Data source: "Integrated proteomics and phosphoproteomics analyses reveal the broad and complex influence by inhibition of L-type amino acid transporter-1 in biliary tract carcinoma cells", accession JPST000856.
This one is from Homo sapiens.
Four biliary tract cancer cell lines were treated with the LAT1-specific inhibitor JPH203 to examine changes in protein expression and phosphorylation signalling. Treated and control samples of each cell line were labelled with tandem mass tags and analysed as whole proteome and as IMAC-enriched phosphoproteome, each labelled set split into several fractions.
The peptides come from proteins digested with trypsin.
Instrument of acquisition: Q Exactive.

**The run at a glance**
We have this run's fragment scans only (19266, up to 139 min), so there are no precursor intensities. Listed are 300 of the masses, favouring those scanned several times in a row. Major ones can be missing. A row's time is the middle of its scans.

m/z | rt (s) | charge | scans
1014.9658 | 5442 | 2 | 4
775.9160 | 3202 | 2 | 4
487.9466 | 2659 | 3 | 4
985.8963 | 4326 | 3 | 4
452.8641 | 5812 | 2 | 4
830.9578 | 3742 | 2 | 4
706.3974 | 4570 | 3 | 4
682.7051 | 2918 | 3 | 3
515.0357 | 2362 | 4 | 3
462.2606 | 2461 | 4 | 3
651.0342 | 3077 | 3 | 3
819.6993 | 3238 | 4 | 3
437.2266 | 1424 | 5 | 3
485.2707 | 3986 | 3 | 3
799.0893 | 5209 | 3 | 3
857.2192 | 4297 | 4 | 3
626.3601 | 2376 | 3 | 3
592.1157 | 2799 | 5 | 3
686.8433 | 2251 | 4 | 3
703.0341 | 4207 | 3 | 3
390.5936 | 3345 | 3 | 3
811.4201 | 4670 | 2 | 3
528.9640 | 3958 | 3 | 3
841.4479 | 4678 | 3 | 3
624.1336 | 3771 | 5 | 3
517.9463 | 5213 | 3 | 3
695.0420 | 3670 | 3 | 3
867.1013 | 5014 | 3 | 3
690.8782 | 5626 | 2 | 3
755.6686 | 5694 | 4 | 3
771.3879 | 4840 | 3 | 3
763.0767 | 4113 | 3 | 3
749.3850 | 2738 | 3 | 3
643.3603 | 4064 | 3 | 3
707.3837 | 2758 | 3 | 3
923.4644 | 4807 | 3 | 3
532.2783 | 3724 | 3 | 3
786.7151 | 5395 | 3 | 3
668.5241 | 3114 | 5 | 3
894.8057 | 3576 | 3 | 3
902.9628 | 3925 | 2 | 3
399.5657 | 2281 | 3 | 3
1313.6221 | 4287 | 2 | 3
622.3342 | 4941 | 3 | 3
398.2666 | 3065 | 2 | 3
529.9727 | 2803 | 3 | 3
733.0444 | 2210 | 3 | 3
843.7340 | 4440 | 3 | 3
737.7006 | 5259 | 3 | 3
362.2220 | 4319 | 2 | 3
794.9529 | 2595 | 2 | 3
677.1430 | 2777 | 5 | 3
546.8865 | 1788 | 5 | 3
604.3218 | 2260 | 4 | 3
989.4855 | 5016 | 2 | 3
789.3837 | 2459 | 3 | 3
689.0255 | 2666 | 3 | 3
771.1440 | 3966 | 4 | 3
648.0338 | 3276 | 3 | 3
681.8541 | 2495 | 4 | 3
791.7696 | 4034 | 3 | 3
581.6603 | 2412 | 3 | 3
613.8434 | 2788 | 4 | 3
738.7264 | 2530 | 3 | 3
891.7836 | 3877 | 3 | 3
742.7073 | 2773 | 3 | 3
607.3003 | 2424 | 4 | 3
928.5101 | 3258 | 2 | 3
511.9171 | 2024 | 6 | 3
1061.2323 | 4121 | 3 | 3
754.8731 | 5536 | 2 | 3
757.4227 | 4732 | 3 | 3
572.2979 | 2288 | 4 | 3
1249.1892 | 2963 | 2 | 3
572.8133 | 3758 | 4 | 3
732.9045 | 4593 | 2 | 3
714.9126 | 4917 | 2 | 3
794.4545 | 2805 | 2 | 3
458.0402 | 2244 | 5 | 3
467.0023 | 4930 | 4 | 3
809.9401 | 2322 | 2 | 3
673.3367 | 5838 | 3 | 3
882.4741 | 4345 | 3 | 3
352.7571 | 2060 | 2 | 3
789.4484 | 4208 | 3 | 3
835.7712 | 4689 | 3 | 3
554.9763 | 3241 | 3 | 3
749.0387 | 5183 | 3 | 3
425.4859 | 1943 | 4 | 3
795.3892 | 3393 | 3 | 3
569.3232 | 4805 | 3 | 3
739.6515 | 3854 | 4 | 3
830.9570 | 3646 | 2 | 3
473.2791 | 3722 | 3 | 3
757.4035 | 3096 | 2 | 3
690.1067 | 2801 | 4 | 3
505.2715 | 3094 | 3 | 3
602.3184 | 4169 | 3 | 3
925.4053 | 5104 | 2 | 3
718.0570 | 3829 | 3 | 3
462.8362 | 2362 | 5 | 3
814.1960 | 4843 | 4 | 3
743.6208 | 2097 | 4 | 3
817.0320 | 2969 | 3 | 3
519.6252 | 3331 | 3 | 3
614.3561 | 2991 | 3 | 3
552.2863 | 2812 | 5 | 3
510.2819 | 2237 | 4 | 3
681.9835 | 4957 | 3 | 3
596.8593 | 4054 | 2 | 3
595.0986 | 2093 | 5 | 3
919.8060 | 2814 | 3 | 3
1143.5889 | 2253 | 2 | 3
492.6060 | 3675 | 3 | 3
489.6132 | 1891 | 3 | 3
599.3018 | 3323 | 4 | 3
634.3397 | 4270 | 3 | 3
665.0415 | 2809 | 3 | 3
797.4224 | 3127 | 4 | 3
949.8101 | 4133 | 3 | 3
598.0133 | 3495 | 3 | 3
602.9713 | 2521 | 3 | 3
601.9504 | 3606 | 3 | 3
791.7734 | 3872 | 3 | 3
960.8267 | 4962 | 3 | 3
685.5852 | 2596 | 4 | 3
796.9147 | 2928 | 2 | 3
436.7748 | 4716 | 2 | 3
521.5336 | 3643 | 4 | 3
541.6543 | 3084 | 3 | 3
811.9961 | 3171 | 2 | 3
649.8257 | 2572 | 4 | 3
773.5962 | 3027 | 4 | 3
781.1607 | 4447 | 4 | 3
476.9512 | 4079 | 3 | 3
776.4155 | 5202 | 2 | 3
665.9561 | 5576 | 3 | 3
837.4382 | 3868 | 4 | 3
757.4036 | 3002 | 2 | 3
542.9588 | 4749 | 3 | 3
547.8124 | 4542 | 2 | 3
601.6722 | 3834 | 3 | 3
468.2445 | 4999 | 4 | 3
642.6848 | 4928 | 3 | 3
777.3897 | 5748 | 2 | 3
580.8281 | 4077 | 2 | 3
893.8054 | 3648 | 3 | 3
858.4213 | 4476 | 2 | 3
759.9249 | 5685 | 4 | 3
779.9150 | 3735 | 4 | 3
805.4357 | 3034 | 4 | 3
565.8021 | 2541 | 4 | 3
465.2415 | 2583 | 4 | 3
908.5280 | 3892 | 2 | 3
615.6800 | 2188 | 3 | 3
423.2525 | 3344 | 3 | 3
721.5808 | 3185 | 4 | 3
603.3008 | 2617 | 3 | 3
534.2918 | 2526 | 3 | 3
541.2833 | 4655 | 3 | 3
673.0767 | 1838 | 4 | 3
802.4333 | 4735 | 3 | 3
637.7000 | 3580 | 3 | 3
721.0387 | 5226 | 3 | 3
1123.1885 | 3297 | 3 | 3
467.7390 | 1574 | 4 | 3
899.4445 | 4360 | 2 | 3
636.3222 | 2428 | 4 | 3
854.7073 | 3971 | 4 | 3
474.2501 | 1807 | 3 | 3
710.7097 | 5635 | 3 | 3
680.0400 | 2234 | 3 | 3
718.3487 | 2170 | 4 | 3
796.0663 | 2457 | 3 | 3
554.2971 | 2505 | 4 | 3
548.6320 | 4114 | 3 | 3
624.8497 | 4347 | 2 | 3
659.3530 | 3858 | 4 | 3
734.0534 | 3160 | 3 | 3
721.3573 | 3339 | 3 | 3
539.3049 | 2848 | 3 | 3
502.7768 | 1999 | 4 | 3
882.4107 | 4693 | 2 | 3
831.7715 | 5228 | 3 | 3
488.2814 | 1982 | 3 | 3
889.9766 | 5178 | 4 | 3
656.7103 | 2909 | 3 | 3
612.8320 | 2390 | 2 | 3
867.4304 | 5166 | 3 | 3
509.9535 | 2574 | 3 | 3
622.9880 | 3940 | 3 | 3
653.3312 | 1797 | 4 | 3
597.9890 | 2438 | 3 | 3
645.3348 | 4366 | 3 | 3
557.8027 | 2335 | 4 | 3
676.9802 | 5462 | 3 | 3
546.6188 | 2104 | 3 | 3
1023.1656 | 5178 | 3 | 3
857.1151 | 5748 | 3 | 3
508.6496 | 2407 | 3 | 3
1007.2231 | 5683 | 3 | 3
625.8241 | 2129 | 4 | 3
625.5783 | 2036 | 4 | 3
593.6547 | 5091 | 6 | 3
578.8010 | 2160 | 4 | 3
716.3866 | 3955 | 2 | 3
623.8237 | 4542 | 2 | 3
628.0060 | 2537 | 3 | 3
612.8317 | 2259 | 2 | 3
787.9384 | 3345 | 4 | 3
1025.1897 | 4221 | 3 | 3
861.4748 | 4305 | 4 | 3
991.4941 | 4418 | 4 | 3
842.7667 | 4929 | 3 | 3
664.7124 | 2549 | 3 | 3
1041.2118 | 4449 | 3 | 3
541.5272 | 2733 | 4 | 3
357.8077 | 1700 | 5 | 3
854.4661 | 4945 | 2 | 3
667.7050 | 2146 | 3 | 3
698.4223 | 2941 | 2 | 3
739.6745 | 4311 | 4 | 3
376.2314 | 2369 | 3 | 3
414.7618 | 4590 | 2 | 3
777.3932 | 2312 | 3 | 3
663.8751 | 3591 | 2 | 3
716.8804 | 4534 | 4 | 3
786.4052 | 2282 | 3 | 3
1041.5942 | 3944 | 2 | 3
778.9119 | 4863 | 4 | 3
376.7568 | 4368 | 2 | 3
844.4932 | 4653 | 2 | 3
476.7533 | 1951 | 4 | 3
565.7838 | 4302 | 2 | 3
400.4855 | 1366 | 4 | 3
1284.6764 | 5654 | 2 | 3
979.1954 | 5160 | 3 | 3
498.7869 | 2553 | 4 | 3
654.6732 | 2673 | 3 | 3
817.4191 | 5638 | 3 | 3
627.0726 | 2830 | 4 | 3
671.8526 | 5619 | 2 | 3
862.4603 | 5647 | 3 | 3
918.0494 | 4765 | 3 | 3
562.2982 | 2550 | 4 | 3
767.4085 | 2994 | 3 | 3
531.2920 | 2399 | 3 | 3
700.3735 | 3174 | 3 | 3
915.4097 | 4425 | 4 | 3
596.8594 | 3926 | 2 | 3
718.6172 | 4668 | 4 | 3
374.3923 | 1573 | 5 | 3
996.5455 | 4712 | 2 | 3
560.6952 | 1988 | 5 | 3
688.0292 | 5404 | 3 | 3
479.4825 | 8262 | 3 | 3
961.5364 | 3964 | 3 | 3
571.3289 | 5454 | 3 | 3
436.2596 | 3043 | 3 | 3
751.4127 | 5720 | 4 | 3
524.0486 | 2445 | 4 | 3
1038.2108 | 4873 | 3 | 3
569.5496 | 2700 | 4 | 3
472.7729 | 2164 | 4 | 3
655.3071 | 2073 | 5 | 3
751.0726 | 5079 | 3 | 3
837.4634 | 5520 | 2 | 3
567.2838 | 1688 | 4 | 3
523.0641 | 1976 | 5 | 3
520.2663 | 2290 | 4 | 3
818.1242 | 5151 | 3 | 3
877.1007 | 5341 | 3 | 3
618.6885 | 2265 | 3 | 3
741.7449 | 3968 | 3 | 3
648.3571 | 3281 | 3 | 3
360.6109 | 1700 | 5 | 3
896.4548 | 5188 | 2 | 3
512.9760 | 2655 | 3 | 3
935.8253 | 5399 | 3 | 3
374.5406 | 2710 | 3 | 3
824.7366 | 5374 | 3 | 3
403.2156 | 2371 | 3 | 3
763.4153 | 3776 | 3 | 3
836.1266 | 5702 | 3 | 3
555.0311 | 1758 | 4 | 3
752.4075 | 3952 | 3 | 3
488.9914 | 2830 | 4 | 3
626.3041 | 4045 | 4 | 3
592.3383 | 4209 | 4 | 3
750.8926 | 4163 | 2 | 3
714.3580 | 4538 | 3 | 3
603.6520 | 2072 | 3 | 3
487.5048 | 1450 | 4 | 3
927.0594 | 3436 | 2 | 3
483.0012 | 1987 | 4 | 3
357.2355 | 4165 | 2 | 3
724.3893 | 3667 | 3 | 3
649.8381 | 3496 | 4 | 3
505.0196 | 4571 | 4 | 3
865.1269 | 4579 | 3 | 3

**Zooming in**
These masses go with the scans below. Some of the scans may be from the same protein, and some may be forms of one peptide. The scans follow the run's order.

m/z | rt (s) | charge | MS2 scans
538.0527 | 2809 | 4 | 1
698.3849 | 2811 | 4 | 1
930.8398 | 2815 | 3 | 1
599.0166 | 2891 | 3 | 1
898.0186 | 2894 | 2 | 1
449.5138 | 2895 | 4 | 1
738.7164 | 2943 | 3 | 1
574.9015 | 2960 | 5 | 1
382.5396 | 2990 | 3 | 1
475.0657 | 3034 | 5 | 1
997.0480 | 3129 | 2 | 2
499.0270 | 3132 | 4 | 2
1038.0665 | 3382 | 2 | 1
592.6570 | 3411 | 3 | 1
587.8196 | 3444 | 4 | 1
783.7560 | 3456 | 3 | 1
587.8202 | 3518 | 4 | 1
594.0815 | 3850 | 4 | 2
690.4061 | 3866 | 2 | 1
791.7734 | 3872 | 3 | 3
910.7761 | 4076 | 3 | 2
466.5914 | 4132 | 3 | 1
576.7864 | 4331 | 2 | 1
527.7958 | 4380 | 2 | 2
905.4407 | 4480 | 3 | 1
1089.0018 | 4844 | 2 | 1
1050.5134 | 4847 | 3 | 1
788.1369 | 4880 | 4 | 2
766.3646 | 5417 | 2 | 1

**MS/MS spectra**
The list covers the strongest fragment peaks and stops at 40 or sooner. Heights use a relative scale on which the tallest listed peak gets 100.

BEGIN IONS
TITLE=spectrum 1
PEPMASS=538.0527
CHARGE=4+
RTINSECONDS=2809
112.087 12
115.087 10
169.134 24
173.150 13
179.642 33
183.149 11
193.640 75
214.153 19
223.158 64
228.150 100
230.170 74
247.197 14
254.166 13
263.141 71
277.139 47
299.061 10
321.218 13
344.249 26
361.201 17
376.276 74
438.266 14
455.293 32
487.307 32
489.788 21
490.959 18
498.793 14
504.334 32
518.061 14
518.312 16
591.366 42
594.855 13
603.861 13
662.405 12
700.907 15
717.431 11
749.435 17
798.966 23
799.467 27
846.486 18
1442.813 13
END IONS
Peak labels: 112.087 -> R-NH3 immonium; 193.640 -> b1(2+); 228.150 -> b2-H3PO4(2+); 230.170 -> intact tag; 277.139 -> b2(2+); 376.276 -> y1; 455.293 -> b2-H3PO4; 487.307 -> y2-NH3; 504.334 -> y2; 591.366 -> y3; 662.405 -> y4; 700.907 -> y11(2+); 749.435 -> y5; 798.966 -> y13(2+); 799.467 -> y13(2+)+i; 846.486 -> y6
ID: (tmt)-RS(ph)PVSTRPLPSASQK(tmt) (99%)

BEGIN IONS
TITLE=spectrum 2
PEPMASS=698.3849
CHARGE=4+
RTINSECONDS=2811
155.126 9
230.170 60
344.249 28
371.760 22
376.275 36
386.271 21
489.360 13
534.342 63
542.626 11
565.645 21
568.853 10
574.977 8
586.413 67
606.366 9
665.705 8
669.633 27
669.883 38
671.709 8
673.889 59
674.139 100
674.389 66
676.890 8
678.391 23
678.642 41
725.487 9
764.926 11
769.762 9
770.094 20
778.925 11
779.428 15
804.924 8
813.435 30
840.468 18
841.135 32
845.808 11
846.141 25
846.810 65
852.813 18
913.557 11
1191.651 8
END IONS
Peak labels: 230.170 -> intact tag; 371.760 -> y4(2+); 376.275 -> y1; 386.271 -> b1; 489.360 -> y2; 534.342 -> y7(2+); 568.853 -> y8-H3PO4(2+); 586.413 -> y3; 606.366 -> b6(2+); 673.889 -> precursor-H3PO4(4+); 674.139 -> precursor-H3PO4(4+)+i; 674.389 -> precursor-H3PO4(4+)+2i; 676.890 -> y10-H3PO4(2+); 725.487 -> y4-NH3; 778.925 -> b9(2+); 779.428 -> b9(2+)+i; 813.435 -> b10-H3PO4(2+)
ID: (tmt)-RPNK(tmt)QEESES(ph)PVERPLK(tmt) (99%)

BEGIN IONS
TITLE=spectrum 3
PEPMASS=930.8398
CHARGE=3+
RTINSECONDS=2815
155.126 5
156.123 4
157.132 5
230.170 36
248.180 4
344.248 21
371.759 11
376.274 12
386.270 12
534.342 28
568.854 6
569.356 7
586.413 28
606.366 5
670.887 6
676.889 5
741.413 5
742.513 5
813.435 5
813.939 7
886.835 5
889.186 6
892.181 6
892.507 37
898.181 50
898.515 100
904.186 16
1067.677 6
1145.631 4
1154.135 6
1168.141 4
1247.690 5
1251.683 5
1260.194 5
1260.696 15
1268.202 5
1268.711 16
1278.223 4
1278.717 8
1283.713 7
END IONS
Same neutral mass as scan 2, at another charge and at about the same time. Shared peaks include scan 2's b1, b6(2+), y1, y3, y4(2+) and y7(2+).
Peak labels: 230.170 -> intact tag; 371.759 -> y4(2+); 376.274 -> y1; 386.270 -> b1; 534.342 -> y7(2+); 568.854 -> y8-H3PO4(2+); 569.356 -> int PNK(tmt); 586.413 -> y3; 606.366 -> b6(2+); 670.887 -> b7(2+); 676.889 -> y10-H3PO4(2+); 741.413 -> y11-H3PO4(2+); 742.513 -> y4; 813.435 -> b10-H3PO4(2+); 813.939 -> b10-H3PO4(2+)+i; 898.181 -> precursor-H3PO4(3+); 898.515 -> precursor-H3PO4(3+)+i; 1067.677 -> y7; 1154.135 -> y16-H3PO4(2+)
ID: (tmt)-RPNK(tmt)QEESES(ph)PVERPLK(tmt) (95%) / (tmt)-RPNK(tmt)QEES(ph)ESPVERPLK(tmt) (5%)

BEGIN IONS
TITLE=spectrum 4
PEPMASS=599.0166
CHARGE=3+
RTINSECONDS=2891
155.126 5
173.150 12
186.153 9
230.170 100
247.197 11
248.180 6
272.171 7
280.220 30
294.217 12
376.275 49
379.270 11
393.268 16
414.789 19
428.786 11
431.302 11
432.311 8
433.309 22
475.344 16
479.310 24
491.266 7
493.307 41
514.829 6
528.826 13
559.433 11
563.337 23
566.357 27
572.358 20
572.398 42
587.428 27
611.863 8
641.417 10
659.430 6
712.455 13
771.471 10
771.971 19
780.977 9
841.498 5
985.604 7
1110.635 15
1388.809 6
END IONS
Peak labels: 230.170 -> intact tag; 294.217 -> b1(2+); 376.275 -> y1; 393.268 -> b3(2+); 428.786 -> b4(2+); 475.344 -> y2; 493.307 -> b5(2+); 528.826 -> b6(2+); 559.433 -> a1; 563.337 -> b7-H3PO4(2+); 566.357 -> precursor-H3PO4(3+); 572.398 -> y3; 587.428 -> b1; 611.863 -> b8-H3PO4(2+); 641.417 -> y4-H3PO4; 712.455 -> y5-H3PO4; 841.498 -> y6-H3PO4; 985.604 -> b5; 1110.635 -> y9-H3PO4
ID: (tmt)-K(tmt)PTAEAS(ph)PVK(tmt) (99%)

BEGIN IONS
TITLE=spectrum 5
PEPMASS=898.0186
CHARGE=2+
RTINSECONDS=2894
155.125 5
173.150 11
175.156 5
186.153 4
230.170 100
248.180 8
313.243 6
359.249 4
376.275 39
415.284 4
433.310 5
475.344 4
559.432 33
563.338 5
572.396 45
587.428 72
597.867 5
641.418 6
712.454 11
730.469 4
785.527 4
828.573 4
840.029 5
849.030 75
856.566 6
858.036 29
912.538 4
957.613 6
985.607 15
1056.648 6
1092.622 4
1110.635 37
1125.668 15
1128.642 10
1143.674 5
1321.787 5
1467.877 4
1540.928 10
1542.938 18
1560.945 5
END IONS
The same neutral mass as scan 4, at another charge and at about the same time. Recurring here: that scan's b1, b5, y1, y2 and y3.
Peak labels: 230.170 -> intact tag; 359.249 -> y1-NH3; 376.275 -> y1; 475.344 -> y2; 559.432 -> a1; 563.338 -> b7-H3PO4(2+); 572.396 -> y3; 587.428 -> b1; 641.418 -> y4-H3PO4; 712.454 -> y5-H3PO4; 785.527 -> b3; 828.573 -> a4; 849.030 -> precursor-H3PO4(2+); 856.566 -> b4; 912.538 -> y7-H3PO4; 957.613 -> a5; 985.607 -> b5; 1056.648 -> b6; 1110.635 -> y9-H3PO4; 1125.668 -> b7-H3PO4; 1321.787 -> b9-H3PO4
ID: (tmt)-K(tmt)PTAEAS(ph)PVK(tmt) (99%)

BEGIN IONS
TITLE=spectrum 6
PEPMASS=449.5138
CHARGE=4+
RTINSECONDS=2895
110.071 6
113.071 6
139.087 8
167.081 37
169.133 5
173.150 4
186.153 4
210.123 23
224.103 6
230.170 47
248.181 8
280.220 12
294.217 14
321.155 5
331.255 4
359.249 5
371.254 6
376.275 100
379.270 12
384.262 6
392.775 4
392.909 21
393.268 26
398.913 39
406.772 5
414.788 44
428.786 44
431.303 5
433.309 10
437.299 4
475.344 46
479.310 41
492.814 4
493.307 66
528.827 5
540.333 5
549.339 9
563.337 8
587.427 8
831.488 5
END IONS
Same neutral mass as scan 4, at another charge and at about the same time. Recurring here: that scan's b1, b1(2+), b3(2+), b4(2+), b5(2+), b6(2+), y1 and y2.
Peak labels: 230.170 -> intact tag; 294.217 -> b1(2+); 359.249 -> y1-NH3; 376.275 -> y1; 384.262 -> b3-H2O(2+); 393.268 -> b3(2+); 428.786 -> b4(2+); 475.344 -> y2; 493.307 -> b5(2+); 528.827 -> b6(2+); 563.337 -> b7-H3PO4(2+); 587.427 -> b1
ID: (tmt)-K(tmt)PTAEAS(ph)PVK(tmt) (99%)

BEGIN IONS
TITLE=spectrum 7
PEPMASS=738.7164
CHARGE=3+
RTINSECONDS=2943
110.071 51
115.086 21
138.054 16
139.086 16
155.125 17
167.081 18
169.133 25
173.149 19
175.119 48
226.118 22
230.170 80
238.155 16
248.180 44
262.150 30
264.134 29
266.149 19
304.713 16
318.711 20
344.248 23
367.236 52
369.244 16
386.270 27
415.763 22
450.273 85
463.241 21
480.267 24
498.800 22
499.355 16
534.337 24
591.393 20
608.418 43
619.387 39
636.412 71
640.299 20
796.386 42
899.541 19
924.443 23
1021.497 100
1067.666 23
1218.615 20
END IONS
Peak labels: 110.071 -> H immonium; 175.119 -> y1; 226.118 -> int PQ; 230.170 -> intact tag; 318.711 -> b3(2+); 367.236 -> b4(2+); 386.270 -> b1; 415.763 -> b5(2+); 450.273 -> b6-H3PO4(2+); 463.241 -> y4-NH3; 480.267 -> y4; 498.800 -> b7-H3PO4(2+); 499.355 -> b2; 608.418 -> a3; 619.387 -> b3-NH3; 636.412 -> b3; 640.299 -> y5; 796.386 -> y7; 899.541 -> b6-H3PO4; 924.443 -> y8; 1021.497 -> y9
ID: (tmt)-RLHPPS(ph)PVPQGVC(cam)PAHR (99%)

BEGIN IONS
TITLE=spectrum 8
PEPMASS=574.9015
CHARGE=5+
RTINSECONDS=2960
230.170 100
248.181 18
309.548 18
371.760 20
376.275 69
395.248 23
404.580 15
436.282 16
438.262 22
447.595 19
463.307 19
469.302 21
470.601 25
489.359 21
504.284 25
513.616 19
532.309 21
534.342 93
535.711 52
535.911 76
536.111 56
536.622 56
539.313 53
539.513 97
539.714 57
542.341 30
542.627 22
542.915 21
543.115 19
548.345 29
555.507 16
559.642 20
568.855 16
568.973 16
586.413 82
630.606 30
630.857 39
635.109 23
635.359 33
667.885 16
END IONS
Against scan 2, the neutral mass is about 79.96 Da heavier. Shared peaks include that scan's y1, y2, y3, y4(2+) and y7(2+).
Peak labels: 230.170 -> intact tag; 371.760 -> y4(2+); 376.275 -> y1; 404.580 -> b6(3+); 436.282 -> y5(2+); 447.595 -> b7(3+); 469.302 -> b4-NH3(2+); 489.359 -> y2; 534.342 -> y7(2+); 568.855 -> y8-H3PO4(2+); 586.413 -> y3
ID: (tmt)-RPNK(tmt)QEES(ph)ES(ph)PVERPLK(tmt) (99%)

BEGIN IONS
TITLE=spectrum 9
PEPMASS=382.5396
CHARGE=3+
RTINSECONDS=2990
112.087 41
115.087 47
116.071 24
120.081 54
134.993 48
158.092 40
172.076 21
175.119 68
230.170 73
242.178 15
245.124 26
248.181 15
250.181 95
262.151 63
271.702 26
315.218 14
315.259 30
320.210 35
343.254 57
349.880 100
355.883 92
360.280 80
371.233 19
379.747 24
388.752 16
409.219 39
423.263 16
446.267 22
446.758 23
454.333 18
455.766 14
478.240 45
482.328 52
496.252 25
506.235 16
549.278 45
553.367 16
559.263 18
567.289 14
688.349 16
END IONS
Peak labels: 112.087 -> R-NH3 immonium; 120.081 -> F immonium; 158.092 -> y1-NH3; 175.119 -> y1; 230.170 -> intact tag; 245.124 -> y2-NH3; 250.181 -> b2(2+); 262.151 -> y2; 315.259 -> a1; 320.210 -> b4-H3PO4(2+); 343.254 -> b1; 349.880 -> precursor-H3PO4(3+); 409.219 -> y3; 478.240 -> y4-H3PO4; 482.328 -> b2-NH3; 549.278 -> y5-H3PO4; 553.367 -> b3-NH3
ID: (tmt)-LRAS(ph)FSR (99%)

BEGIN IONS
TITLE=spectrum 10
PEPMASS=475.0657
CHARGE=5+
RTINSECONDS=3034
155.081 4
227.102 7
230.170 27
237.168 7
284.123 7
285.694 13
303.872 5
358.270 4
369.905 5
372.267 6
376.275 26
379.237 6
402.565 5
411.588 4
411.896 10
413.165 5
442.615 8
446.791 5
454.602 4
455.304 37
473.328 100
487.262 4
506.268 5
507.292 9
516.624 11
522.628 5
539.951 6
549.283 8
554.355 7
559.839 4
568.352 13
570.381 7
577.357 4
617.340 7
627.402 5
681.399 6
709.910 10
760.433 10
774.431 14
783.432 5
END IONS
Peak labels: 155.081 -> int GP; 227.102 -> int PE; 230.170 -> intact tag; 237.168 -> y2(2+); 284.123 -> int PEG; 285.694 -> y3(2+); 372.267 -> b2(2+); 376.275 -> y1; 411.896 -> b6(3+); 413.165 -> int EPEG; 455.304 -> b4-H3PO4(2+); 473.328 -> y2; 487.262 -> b8(3+); 506.268 -> b9(3+); 549.283 -> b10(3+); 568.352 -> b6-H3PO4(2+); 570.381 -> y3; 617.340 -> b6(2+); 627.402 -> y4; 681.399 -> b8-H3PO4(2+); 709.910 -> b9-H3PO4(2+); 774.431 -> b10-H3PO4(2+)
ID: (tmt)-RK(tmt)PS(ph)PEPEGEVGPPK(tmt) (99%)

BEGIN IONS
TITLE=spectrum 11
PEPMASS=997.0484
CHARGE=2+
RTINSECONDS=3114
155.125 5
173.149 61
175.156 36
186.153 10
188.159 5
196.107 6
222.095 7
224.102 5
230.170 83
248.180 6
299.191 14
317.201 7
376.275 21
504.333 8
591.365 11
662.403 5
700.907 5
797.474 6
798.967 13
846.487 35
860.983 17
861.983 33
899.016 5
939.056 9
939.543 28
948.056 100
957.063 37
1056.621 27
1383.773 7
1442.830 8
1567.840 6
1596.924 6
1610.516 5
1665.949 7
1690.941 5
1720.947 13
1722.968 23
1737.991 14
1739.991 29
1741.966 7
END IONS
Against scan 1, the neutral mass is about 156.10 Da lighter. Recurring here: scan 1's y1, y2, y3, y4, y6, y11(2+) and y13(2+).
Peak labels: 230.170 -> intact tag; 376.275 -> y1; 504.333 -> y2; 591.365 -> y3; 662.403 -> y4; 700.907 -> y11(2+); 798.967 -> y13(2+); 846.487 -> y6; 948.056 -> precursor-H3PO4(2+); 1056.621 -> y8; 1383.773 -> y11-NH3; 1596.924 -> y13
ID: (tmt)-S(ph)PVSTRPLPSASQK(tmt) (99%)

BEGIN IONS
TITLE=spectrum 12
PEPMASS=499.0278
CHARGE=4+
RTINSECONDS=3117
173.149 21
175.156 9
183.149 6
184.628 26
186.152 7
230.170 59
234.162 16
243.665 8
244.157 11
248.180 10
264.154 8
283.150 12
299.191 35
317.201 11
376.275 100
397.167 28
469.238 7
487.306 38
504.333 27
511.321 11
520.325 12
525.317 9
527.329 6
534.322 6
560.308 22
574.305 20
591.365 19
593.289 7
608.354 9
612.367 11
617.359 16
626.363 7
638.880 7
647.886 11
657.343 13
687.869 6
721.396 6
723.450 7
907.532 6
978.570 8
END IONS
The same neutral mass as scan 11, in a different charge state and at about the same time. Shared peaks include scan 11's y1, y2 and y3.
Peak labels: 230.170 -> intact tag; 244.157 -> y2-NH3(2+); 376.275 -> y1; 397.167 -> b1; 469.238 -> b6(2+); 487.306 -> y2-NH3; 504.333 -> y2; 525.317 -> b8-H3PO4(2+); 574.305 -> b8(2+); 591.365 -> y3; 593.289 -> b3; 617.359 -> b10-H3PO4(2+); 657.343 -> b10-H2O(2+)
ID: (tmt)-S(ph)PVSTRPLPSASQK(tmt) (95%)

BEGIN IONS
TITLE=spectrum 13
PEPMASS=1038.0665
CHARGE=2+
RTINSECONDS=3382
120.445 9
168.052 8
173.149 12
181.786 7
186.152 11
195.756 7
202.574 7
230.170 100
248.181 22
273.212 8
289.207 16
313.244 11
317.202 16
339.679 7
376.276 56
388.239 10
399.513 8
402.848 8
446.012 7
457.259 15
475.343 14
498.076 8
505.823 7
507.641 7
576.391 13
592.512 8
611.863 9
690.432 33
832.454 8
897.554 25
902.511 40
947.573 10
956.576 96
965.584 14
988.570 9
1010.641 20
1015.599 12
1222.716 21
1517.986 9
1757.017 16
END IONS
Peak labels: no assignments
ID: unidentified

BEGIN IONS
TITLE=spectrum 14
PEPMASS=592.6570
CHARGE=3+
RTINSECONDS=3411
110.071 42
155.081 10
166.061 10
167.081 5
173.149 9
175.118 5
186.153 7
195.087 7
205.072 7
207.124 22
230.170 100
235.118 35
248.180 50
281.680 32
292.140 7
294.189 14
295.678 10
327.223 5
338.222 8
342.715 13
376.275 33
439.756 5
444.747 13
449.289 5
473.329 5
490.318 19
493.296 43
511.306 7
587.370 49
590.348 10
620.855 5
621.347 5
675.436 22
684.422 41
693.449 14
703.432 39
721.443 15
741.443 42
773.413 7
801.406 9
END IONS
Peak labels: 110.071 -> H immonium; 155.081 -> int GP; 195.087 -> int HG; 207.124 -> int PH-CO; 230.170 -> intact tag; 235.118 -> int PH; 292.140 -> int PHG; 294.189 -> y3(2+); 327.223 -> b1; 342.715 -> y4(2+); 376.275 -> y1; 439.756 -> y6(2+); 490.318 -> y2; 493.296 -> b3-H3PO4; 587.370 -> y3; 590.348 -> b4-H3PO4; 684.422 -> y4; 703.432 -> b5-H3PO4; 741.443 -> y5; 773.413 -> a5; 801.406 -> b5
ID: (tmt)-PPS(ph)PLPHGPPNK(tmt) (99%)

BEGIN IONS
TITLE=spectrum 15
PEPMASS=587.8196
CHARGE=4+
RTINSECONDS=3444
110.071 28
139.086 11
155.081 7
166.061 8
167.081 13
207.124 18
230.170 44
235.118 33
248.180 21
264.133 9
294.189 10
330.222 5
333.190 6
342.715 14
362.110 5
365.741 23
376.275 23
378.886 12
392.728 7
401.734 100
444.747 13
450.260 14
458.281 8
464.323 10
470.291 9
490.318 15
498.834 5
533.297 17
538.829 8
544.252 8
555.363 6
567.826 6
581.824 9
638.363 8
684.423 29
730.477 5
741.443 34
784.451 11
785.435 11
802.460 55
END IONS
Relative to scan 14, this peptide measures about 572.30 Da heavier. Shared peaks include scan 14's y1, y2, y3(2+), y4, y4(2+) and y5.
Peak labels: 110.071 -> H immonium; 155.081 -> int GP; 207.124 -> int PH-CO; 230.170 -> intact tag; 235.118 -> int PH; 294.189 -> y3(2+); 342.715 -> y4(2+); 362.110 -> int PPS(ph); 376.275 -> y1; 392.728 -> b5-H2O(2+); 401.734 -> b5(2+); 450.260 -> b6(2+); 470.291 -> b2-NH3; 490.318 -> y2; 533.297 -> b8-H3PO4(2+); 581.824 -> b9-H3PO4(2+); 638.363 -> b10-H3PO4(2+); 684.423 -> y4; 741.443 -> y5; 784.451 -> b5-H2O; 785.435 -> b5-NH3; 802.460 -> b5
ID: (tmt)-RTLSDPPS(ph)PLPHGPPNK(tmt) (99%)

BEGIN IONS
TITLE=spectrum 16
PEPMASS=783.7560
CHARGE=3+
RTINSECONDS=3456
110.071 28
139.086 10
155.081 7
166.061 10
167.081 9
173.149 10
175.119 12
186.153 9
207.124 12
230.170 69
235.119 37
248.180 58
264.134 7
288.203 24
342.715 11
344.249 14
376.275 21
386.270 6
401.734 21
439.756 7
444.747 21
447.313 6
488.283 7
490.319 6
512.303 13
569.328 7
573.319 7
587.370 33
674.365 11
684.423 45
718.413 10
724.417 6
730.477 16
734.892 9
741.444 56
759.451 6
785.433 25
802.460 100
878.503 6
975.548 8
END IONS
Peak labels: 110.071 -> H immonium; 155.081 -> int GP; 207.124 -> int PH-CO; 230.170 -> intact tag; 235.119 -> int PH; 342.715 -> y4(2+); 376.275 -> y1; 386.270 -> b1; 401.734 -> b5(2+); 439.756 -> y6(2+); 488.283 -> y7(2+); 490.319 -> y2; 587.370 -> y3; 684.423 -> y4; 724.417 -> y5-NH3; 741.444 -> y5; 785.433 -> b5-NH3; 802.460 -> b5; 878.503 -> y6; 975.548 -> y7
ID: (tmt)-RTLSDPPS(ph)PLPHGPPNK(tmt) with an M+1 precursor (99%)

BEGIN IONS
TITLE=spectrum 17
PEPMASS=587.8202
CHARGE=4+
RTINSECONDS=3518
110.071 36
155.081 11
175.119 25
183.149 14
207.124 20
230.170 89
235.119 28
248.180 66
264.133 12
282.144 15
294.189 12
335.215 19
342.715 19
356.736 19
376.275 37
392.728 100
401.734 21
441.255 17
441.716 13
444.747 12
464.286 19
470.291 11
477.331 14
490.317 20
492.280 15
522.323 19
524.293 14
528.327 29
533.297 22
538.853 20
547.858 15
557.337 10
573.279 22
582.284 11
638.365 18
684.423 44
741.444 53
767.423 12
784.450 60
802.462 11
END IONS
Same precursor as scan 15. A modification may sit on another residue here, which would move the fragments between the two sites. The peaks in common include that scan's y1, y2, y3(2+), y4, y4(2+) and y5.
Peak labels: 110.071 -> H immonium; 155.081 -> int GP; 207.124 -> int PH-CO; 230.170 -> intact tag; 235.119 -> int PH; 264.133 -> int PPS-H2O; 282.144 -> int PPS; 294.189 -> y3(2+); 335.215 -> b4-H3PO4(2+); 342.715 -> y4(2+); 376.275 -> y1; 392.728 -> b5-H3PO4(2+); 441.255 -> b6-H3PO4(2+); 441.716 -> b5(2+); 470.291 -> b2-NH3; 490.317 -> y2; 492.280 -> int PPSPL; 533.297 -> b8-H3PO4(2+); 573.279 -> b8-H2O(2+); 582.284 -> b8(2+); 638.365 -> b10-H3PO4(2+); 684.423 -> y4; 741.444 -> y5; 784.450 -> b5-H3PO4
ID: (tmt)-RTLS(ph)DPPSPLPHGPPNK(tmt) (95%)

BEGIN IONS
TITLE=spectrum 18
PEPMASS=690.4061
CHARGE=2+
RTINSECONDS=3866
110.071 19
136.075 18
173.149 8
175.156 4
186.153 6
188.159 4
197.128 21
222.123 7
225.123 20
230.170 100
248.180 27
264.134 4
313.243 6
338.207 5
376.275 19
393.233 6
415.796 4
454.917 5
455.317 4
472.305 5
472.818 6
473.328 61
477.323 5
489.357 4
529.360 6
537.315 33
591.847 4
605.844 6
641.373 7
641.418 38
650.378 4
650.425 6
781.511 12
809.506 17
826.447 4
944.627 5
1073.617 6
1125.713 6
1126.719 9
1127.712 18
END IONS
Peak labels: 225.123 -> b2-H3PO4; 230.170 -> intact tag; 338.207 -> b3-H3PO4; 376.275 -> y1; 455.317 -> y2-H2O; 472.818 -> y4(2+); 473.328 -> y2; 529.360 -> y5(2+); 641.418 -> precursor-H3PO4(2+); 809.506 -> b5-H3PO4; 944.627 -> y4
ID: (ac)-S(ph)LLNK(tmt)PK(tmt) (99%)

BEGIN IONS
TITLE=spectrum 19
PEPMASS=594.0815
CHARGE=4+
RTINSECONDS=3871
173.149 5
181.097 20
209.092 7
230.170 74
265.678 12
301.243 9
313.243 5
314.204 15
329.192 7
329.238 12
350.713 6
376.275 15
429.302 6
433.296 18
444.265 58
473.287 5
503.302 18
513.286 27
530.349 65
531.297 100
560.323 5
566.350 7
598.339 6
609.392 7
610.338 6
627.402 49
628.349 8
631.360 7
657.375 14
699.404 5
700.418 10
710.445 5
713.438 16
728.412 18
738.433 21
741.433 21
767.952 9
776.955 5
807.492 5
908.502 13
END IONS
Peak labels: 230.170 -> intact tag; 265.678 -> y3(2+); 301.243 -> a1; 314.204 -> y4(2+); 329.238 -> b1; 376.275 -> y1; 429.302 -> int K(tmt)A; 433.296 -> y2; 444.265 -> b2; 503.302 -> a3; 513.286 -> b3-H2O; 530.349 -> y3; 531.297 -> b3; 560.323 -> int SDK(tmt); 609.392 -> y4-H2O; 610.338 -> b4-H2O; 627.402 -> y4; 628.349 -> b4; 631.360 -> int SDK(tmt)A; 657.375 -> int PSDK(tmt); 699.404 -> b9(2+); 710.445 -> y5-H3PO4; 713.438 -> a5; 728.412 -> int PSDK(tmt)A; 741.433 -> b5; 767.952 -> y11-H3PO4(2+); 807.492 -> y6-H3PO4
ID: (tmt)-VDSPLPSDK(tmt)APT(ph)PPGK(tmt) (98%)

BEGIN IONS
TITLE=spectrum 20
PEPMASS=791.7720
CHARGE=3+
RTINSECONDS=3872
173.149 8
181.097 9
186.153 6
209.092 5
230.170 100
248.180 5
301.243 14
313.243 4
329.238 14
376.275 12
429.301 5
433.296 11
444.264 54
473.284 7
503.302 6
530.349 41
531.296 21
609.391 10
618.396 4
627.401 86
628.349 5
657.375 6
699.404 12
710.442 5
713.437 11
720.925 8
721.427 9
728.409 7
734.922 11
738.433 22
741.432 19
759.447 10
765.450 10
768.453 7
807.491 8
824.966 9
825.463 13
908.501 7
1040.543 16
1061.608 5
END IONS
The same neutral mass as scan 19, at another charge and at about the same time. The peaks in common include that scan's b3, b4, b5, b9(2+), y1, y2, y3 and y4.
Peak labels: 230.170 -> intact tag; 301.243 -> a1; 329.238 -> b1; 376.275 -> y1; 429.301 -> int K(tmt)A; 433.296 -> y2; 444.264 -> b2; 503.302 -> a3; 530.349 -> y3; 531.296 -> b3; 609.391 -> y4-H2O; 618.396 -> y8-H3PO4(2+); 627.401 -> y4; 628.349 -> b4; 657.375 -> int PSDK(tmt); 699.404 -> b9(2+); 710.442 -> y5-H3PO4; 713.437 -> a5; 728.409 -> int PSDK(tmt)A; 734.922 -> b10(2+); 741.432 -> b5; 807.491 -> y6-H3PO4; 824.966 -> b12-H3PO4(2+); 825.463 -> int PSDK(tmt)AP; 1040.543 -> b8
ID: (tmt)-VDSPLPSDK(tmt)APT(ph)PPGK(tmt) (99%)

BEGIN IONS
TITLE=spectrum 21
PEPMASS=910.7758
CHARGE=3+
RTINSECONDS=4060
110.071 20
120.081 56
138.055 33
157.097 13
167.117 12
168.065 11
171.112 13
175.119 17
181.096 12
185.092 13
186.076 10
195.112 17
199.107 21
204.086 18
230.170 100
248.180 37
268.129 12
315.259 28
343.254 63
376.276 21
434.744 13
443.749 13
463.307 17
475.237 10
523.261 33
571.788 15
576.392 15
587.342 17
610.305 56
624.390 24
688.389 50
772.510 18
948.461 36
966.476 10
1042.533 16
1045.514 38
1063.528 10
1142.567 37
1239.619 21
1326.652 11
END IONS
Peak labels: 110.071 -> H immonium; 120.081 -> F immonium; 157.097 -> int SP-CO; 167.117 -> int PP-CO; 171.112 -> int TP-CO; 175.119 -> y1; 181.096 -> int TP-H2O; 185.092 -> int SP; 195.112 -> int PP; 199.107 -> int TP; 230.170 -> intact tag; 315.259 -> a1; 343.254 -> b1; 523.261 -> y10-H3PO4(2+); 571.788 -> y11-H3PO4(2+); 587.342 -> b3; 610.305 -> y5; 624.390 -> b4-CH4SO; 688.389 -> b4; 948.461 -> y9-H3PO4; 1045.514 -> y10-H3PO4; 1142.567 -> y11-H3PO4; 1239.619 -> y12-H3PO4; 1326.652 -> y13-H3PO4
ID: (tmt)-IPM(ox)TPTSSFVSPPPPTAS(ph)PHSNR (80%) / (tmt)-IPM(ox)TPTSSFVSPPPPT(ph)ASPHSNR (10%)

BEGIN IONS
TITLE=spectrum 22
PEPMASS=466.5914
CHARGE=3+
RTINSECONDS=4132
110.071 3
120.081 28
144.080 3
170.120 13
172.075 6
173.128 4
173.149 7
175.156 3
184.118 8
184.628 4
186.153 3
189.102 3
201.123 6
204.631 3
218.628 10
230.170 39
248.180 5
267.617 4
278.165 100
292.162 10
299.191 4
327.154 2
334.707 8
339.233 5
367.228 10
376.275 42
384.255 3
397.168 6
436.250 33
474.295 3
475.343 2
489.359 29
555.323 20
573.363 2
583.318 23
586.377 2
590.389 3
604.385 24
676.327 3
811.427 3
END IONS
Peak labels: 110.071 -> H immonium; 120.081 -> F immonium; 184.118 -> b1(2+); 218.628 -> b2-H3PO4(2+); 230.170 -> intact tag; 267.617 -> b2(2+); 292.162 -> b3-H3PO4(2+); 339.233 -> a1; 367.228 -> b1; 376.275 -> y1; 436.250 -> b2-H3PO4; 489.359 -> y2; 583.318 -> b3-H3PO4; 586.377 -> y3-H2O; 604.385 -> y3; 811.427 -> b5-H3PO4
ID: (tmt)-HS(ph)FLDLK(tmt) (70%) / (tmt)-HS(ph)FIDLK(tmt) (30%)

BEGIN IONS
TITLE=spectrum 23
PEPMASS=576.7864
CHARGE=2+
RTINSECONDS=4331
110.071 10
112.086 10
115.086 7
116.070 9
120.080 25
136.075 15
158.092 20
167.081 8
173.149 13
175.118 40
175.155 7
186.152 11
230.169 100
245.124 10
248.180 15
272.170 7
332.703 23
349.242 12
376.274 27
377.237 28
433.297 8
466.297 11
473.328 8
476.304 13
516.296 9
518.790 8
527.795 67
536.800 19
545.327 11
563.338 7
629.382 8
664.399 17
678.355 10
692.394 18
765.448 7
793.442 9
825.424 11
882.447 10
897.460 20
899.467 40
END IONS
Peak labels: 112.086 -> R-NH3 immonium; 120.080 -> F immonium; 158.092 -> y1-NH3; 175.118 -> y1; 230.169 -> intact tag; 245.124 -> y2-NH3; 349.242 -> a1; 377.237 -> b1; 476.304 -> b2; 527.795 -> precursor-H3PO4(2+); 545.327 -> b3-H3PO4; 678.355 -> y6-H3PO4; 692.394 -> b4-H3PO4; 793.442 -> b5-H3PO4
ID: (tmt)-FVS(ph)FTSR (60%) / (tmt)-FVSFT(ph)SR (30%) / (tmt)-FVSFTS(ph)R (10%)

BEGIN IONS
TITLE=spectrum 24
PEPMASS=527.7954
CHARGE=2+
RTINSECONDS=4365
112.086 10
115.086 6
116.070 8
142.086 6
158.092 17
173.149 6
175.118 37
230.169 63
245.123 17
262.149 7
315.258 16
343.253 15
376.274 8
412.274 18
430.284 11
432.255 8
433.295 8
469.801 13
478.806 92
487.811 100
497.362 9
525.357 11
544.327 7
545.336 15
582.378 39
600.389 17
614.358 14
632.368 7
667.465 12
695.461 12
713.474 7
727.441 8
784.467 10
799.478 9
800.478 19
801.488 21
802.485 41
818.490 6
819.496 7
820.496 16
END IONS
Peak labels: 112.086 -> R-NH3 immonium; 158.092 -> y1-NH3; 175.118 -> y1; 230.169 -> intact tag; 245.123 -> y2-NH3; 262.149 -> y2; 315.258 -> a1; 343.253 -> b1; 412.274 -> b2-H3PO4; 432.255 -> y4; 478.806 -> precursor-H3PO4(2+); 525.357 -> b3-H3PO4; 545.336 -> y5; 582.378 -> b4-H3PO4; 614.358 -> y6-H3PO4; 695.461 -> b5-H3PO4
ID: (tmt)-LS(ph)LGLSR (80%) / (tmt)-IS(ph)LGISR (20%)

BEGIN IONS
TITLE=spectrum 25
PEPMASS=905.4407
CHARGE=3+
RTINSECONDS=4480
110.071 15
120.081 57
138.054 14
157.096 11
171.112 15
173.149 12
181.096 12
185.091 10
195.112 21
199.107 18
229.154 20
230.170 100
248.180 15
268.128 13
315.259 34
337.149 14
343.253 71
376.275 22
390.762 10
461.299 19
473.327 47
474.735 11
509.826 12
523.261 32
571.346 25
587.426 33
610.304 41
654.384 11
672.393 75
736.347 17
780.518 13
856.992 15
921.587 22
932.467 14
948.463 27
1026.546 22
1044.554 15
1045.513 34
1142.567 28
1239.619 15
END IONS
Peak labels: 110.071 -> H immonium; 120.081 -> F immonium; 157.096 -> int SP-CO; 171.112 -> int TP-CO; 181.096 -> int TP-H2O; 185.091 -> int SP; 195.112 -> int PP; 199.107 -> int TP; 230.170 -> intact tag; 315.259 -> a1; 343.253 -> b1; 474.735 -> y9-H3PO4(2+); 523.261 -> y10-H3PO4(2+); 571.346 -> b3; 610.304 -> y5; 654.384 -> b4-H2O; 672.393 -> b4; 948.463 -> y9-H3PO4; 1026.546 -> b8-H2O; 1044.554 -> b8; 1045.513 -> y10-H3PO4; 1142.567 -> y11-H3PO4; 1239.619 -> y12-H3PO4
ID: (tmt)-IPMTPTSSFVSPPPPTAS(ph)PHSNR (75%) / (tmt)-IPMTPTSSFVSPPPPT(ph)ASPHSNR (10%)

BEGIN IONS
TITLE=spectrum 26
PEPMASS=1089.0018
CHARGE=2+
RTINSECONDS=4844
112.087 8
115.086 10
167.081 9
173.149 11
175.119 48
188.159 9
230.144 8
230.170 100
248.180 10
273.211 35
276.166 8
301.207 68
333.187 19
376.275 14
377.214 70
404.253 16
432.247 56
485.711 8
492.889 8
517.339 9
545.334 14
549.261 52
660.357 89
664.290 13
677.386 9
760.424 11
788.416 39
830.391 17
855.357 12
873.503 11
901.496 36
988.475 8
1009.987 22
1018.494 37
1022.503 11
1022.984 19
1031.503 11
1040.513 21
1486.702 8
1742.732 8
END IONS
Peak labels: 112.087 -> R-NH3 immonium; 175.119 -> y1; 230.170 -> intact tag; 273.211 -> a1; 276.166 -> y2; 301.207 -> b1; 377.214 -> y3; 404.253 -> a2; 432.247 -> b2; 517.339 -> a3; 545.334 -> b3; 549.261 -> y5; 660.357 -> b4; 664.290 -> y6; 760.424 -> a5; 788.416 -> b5; 873.503 -> a6; 901.496 -> b6
ID: (tmt)-AMLDQLMGTS(ph)RDGDTTR (50%) / (tmt)-AMLDQLMGT(ph)SRDGDTTR (45%)

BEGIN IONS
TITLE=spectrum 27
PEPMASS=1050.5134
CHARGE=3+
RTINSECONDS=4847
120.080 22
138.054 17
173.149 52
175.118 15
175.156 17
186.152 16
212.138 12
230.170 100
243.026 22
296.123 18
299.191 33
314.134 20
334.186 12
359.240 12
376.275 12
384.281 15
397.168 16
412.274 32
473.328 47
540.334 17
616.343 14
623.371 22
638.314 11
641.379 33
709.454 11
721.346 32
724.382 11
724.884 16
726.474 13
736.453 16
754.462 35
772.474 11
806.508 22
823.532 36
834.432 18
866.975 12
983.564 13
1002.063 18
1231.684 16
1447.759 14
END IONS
Peak labels: 120.080 -> F immonium; 230.170 -> intact tag; 296.123 -> int PTD-H2O; 314.134 -> int PTD; 376.275 -> y1; 397.168 -> b1; 412.274 -> y5(2+); 473.328 -> y2; 540.334 -> b3-H3PO4; 616.343 -> y8(2+); 638.314 -> b3; 641.379 -> b4-H3PO4; 709.454 -> y4-NH3; 721.346 -> b4-H2O; 724.382 -> y10(2+); 724.884 -> y10(2+)+i; 726.474 -> y4; 754.462 -> b5-H3PO4; 806.508 -> y5-NH3; 823.532 -> y5; 834.432 -> b5-H2O; 983.564 -> y6; 1231.684 -> y8; 1447.759 -> y10
ID: (tmt)-S(ph)LQTLPTDSSTFDTDTFC(cam)PPRPK(tmt) (99%)

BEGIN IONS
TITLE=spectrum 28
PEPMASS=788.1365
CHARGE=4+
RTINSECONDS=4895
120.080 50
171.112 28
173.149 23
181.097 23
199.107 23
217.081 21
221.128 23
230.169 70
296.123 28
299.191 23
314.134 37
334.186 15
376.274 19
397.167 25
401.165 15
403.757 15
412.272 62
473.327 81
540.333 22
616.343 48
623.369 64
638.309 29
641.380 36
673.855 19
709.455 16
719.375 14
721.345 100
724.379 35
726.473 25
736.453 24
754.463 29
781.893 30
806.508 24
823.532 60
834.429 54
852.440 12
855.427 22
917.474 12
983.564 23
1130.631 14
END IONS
The same neutral mass as scan 27, at another charge. Recurring here: scan 27's y1, y2, y4, y5, y5(2+), y6, y8(2+) and y10(2+).
Peak labels: 120.080 -> F immonium; 171.112 -> int PT-CO; 181.097 -> int PT-H2O; 199.107 -> int PT; 217.081 -> int TD; 230.169 -> intact tag; 296.123 -> int PTD-H2O; 314.134 -> int PTD; 376.274 -> y1; 397.167 -> b1; 401.165 -> int PTDS; 403.757 -> y5-NH3(2+); 412.272 -> y5(2+); 473.327 -> y2; 540.333 -> b3-H3PO4; 616.343 -> y8(2+); 638.309 -> b3; 641.380 -> b4-H3PO4; 673.855 -> y9(2+); 709.455 -> y4-NH3; 721.345 -> b4-H2O; 724.379 -> y10(2+); 726.473 -> y4; 754.463 -> b5-H3PO4; 781.893 -> y11(2+); 806.508 -> y5-NH3; 823.532 -> y5; 834.429 -> b5-H2O; 852.440 -> b5; 855.427 -> y12(2+); 983.564 -> y6; 1130.631 -> y7
ID: (tmt)-S(ph)LQTLPTDSSTFDTDTFC(cam)PPRPK(tmt) (99%)

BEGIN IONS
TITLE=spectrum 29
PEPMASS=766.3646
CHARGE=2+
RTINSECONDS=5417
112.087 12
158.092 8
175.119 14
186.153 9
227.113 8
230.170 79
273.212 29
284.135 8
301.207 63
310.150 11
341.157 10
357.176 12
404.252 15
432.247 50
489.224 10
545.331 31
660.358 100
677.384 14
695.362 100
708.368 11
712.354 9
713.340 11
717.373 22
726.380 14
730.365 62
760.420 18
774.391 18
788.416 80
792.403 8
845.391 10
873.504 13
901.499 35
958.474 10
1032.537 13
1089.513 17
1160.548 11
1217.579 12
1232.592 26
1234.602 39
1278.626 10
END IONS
Peak labels: 112.087 -> R-NH3 immonium; 158.092 -> y1-NH3; 175.119 -> y1; 230.170 -> intact tag; 273.212 -> a1; 301.207 -> b1; 357.176 -> int LDQ; 404.252 -> a2; 432.247 -> b2; 545.331 -> b3; 660.358 -> b4; 717.373 -> precursor-H3PO4(2+); 760.420 -> a5; 774.391 -> y7-H3PO4; 788.416 -> b5; 873.504 -> a6; 901.499 -> b6; 1032.537 -> b7
ID: (tmt)-AMLDQLMGTS(ph)R (65%) / (tmt)-AMLDQLMGT(ph)SR (35%)

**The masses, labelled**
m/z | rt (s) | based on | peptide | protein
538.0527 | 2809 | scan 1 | (tmt)-RS(ph)PVSTRPLPSASQK(tmt) | LSM14A
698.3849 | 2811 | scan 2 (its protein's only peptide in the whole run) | (tmt)-RPNK(tmt)QEESES(ph)PVERPLK(tmt) | SRPK1 (rests on one peptide)
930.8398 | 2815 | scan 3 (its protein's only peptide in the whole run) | (tmt)-RPNK(tmt)QEESES(ph)PVERPLK(tmt) (site uncertain) | SRPK1 (rests on one peptide)
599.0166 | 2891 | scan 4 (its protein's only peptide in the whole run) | (tmt)-K(tmt)PTAEAS(ph)PVK(tmt) | C15orf39 (rests on one peptide)
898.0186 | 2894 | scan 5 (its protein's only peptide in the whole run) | (tmt)-K(tmt)PTAEAS(ph)PVK(tmt) | C15orf39 (rests on one peptide)
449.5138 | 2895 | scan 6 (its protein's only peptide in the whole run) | (tmt)-K(tmt)PTAEAS(ph)PVK(tmt) | C15orf39 (rests on one peptide)
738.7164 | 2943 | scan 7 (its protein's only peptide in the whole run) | (tmt)-RLHPPS(ph)PVPQGVC(cam)PAHR | TRIM11 (rests on one peptide)
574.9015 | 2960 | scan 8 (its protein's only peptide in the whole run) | (tmt)-RPNK(tmt)QEES(ph)ES(ph)PVERPLK(tmt) | SRPK1 (rests on one peptide)
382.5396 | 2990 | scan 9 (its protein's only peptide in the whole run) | (tmt)-LRAS(ph)FSR | PLEKHN1 (rests on one peptide)
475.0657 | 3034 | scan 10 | (tmt)-RK(tmt)PS(ph)PEPEGEVGPPK(tmt) | IRF2BP2
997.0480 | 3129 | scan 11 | (tmt)-S(ph)PVSTRPLPSASQK(tmt) | LSM14A
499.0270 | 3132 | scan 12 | (tmt)-S(ph)PVSTRPLPSASQK(tmt) | LSM14A
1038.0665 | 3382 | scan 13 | unknown | -
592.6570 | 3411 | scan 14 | (tmt)-PPS(ph)PLPHGPPNK(tmt) | ASAP1
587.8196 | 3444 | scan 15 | (tmt)-RTLSDPPS(ph)PLPHGPPNK(tmt) | ASAP1
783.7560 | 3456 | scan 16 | (tmt)-RTLSDPPS(ph)PLPHGPPNK(tmt) with an M+1 precursor | ASAP1
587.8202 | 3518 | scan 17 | (tmt)-RTLS(ph)DPPSPLPHGPPNK(tmt) | ASAP1
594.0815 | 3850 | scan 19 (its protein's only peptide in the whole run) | (tmt)-VDSPLPSDK(tmt)APT(ph)PPGK(tmt) | TMEM115 (rests on one peptide)
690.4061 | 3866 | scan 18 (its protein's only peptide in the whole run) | (ac)-S(ph)LLNK(tmt)PK(tmt) | SNRPD2 (rests on one peptide)
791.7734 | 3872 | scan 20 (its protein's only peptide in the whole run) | (tmt)-VDSPLPSDK(tmt)APT(ph)PPGK(tmt) | TMEM115 (rests on one peptide)
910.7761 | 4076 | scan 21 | (tmt)-IPM(ox)TPTSSFVSPPPPTAS(ph)PHSNR (site uncertain) | IRF2BP2
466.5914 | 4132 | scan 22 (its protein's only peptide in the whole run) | (tmt)-HS(ph)FLDLK(tmt) (I or L uncertain) | ZFYVE26 (or a close relative) (rests on one peptide)
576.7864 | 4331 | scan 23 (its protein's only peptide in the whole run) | (tmt)-FVS(ph)FTSR (site uncertain) | NGEF (rests on one peptide)
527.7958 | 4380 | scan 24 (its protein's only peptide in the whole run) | (tmt)-LS(ph)LGLSR (I or L uncertain) | PDLIM7 (or a close relative) (rests on one peptide)
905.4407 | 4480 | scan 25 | (tmt)-IPMTPTSSFVSPPPPTAS(ph)PHSNR (site uncertain) | IRF2BP2
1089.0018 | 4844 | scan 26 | (tmt)-AMLDQLMGTS(ph)RDGDTTR (site uncertain) | LUC7L2
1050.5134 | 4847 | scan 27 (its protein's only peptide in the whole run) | (tmt)-S(ph)LQTLPTDSSTFDTDTFC(cam)PPRPK(tmt) | MIEF1 (rests on one peptide)
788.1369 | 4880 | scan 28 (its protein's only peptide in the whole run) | (tmt)-S(ph)LQTLPTDSSTFDTDTFC(cam)PPRPK(tmt) | MIEF1 (rests on one peptide)
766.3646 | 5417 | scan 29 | (tmt)-AMLDQLMGTS(ph)R (site uncertain) | LUC7L2

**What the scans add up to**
- Scans 1, 11 and 12: 2 peptides of Protein LSM14 homolog A (LSM14A, Q8ND56). These scans cover residues 215-229 of its 463 residues.
- Scans 10, 21 and 25: 2 peptides of Interferon regulatory factor 2-binding protein 2 (IRF2BP2, Q7Z5L9). These scans cover residues 357-371 and 389-411 of its 587 residues.
- Scans 14, 15, 16 and 17: 2 peptides of Arf-GAP with SH3 domain, ANK repeat and PH domain-containing protein 1 (ASAP1, Q9ULH1). These scans cover residues 836-852 of its 1129 residues.
- Scans 26 and 29: 2 peptides of Putative RNA-binding protein Luc7-like 2 (LUC7L2, Q9Y383). These scans cover residues 9-25 of its 392 residues.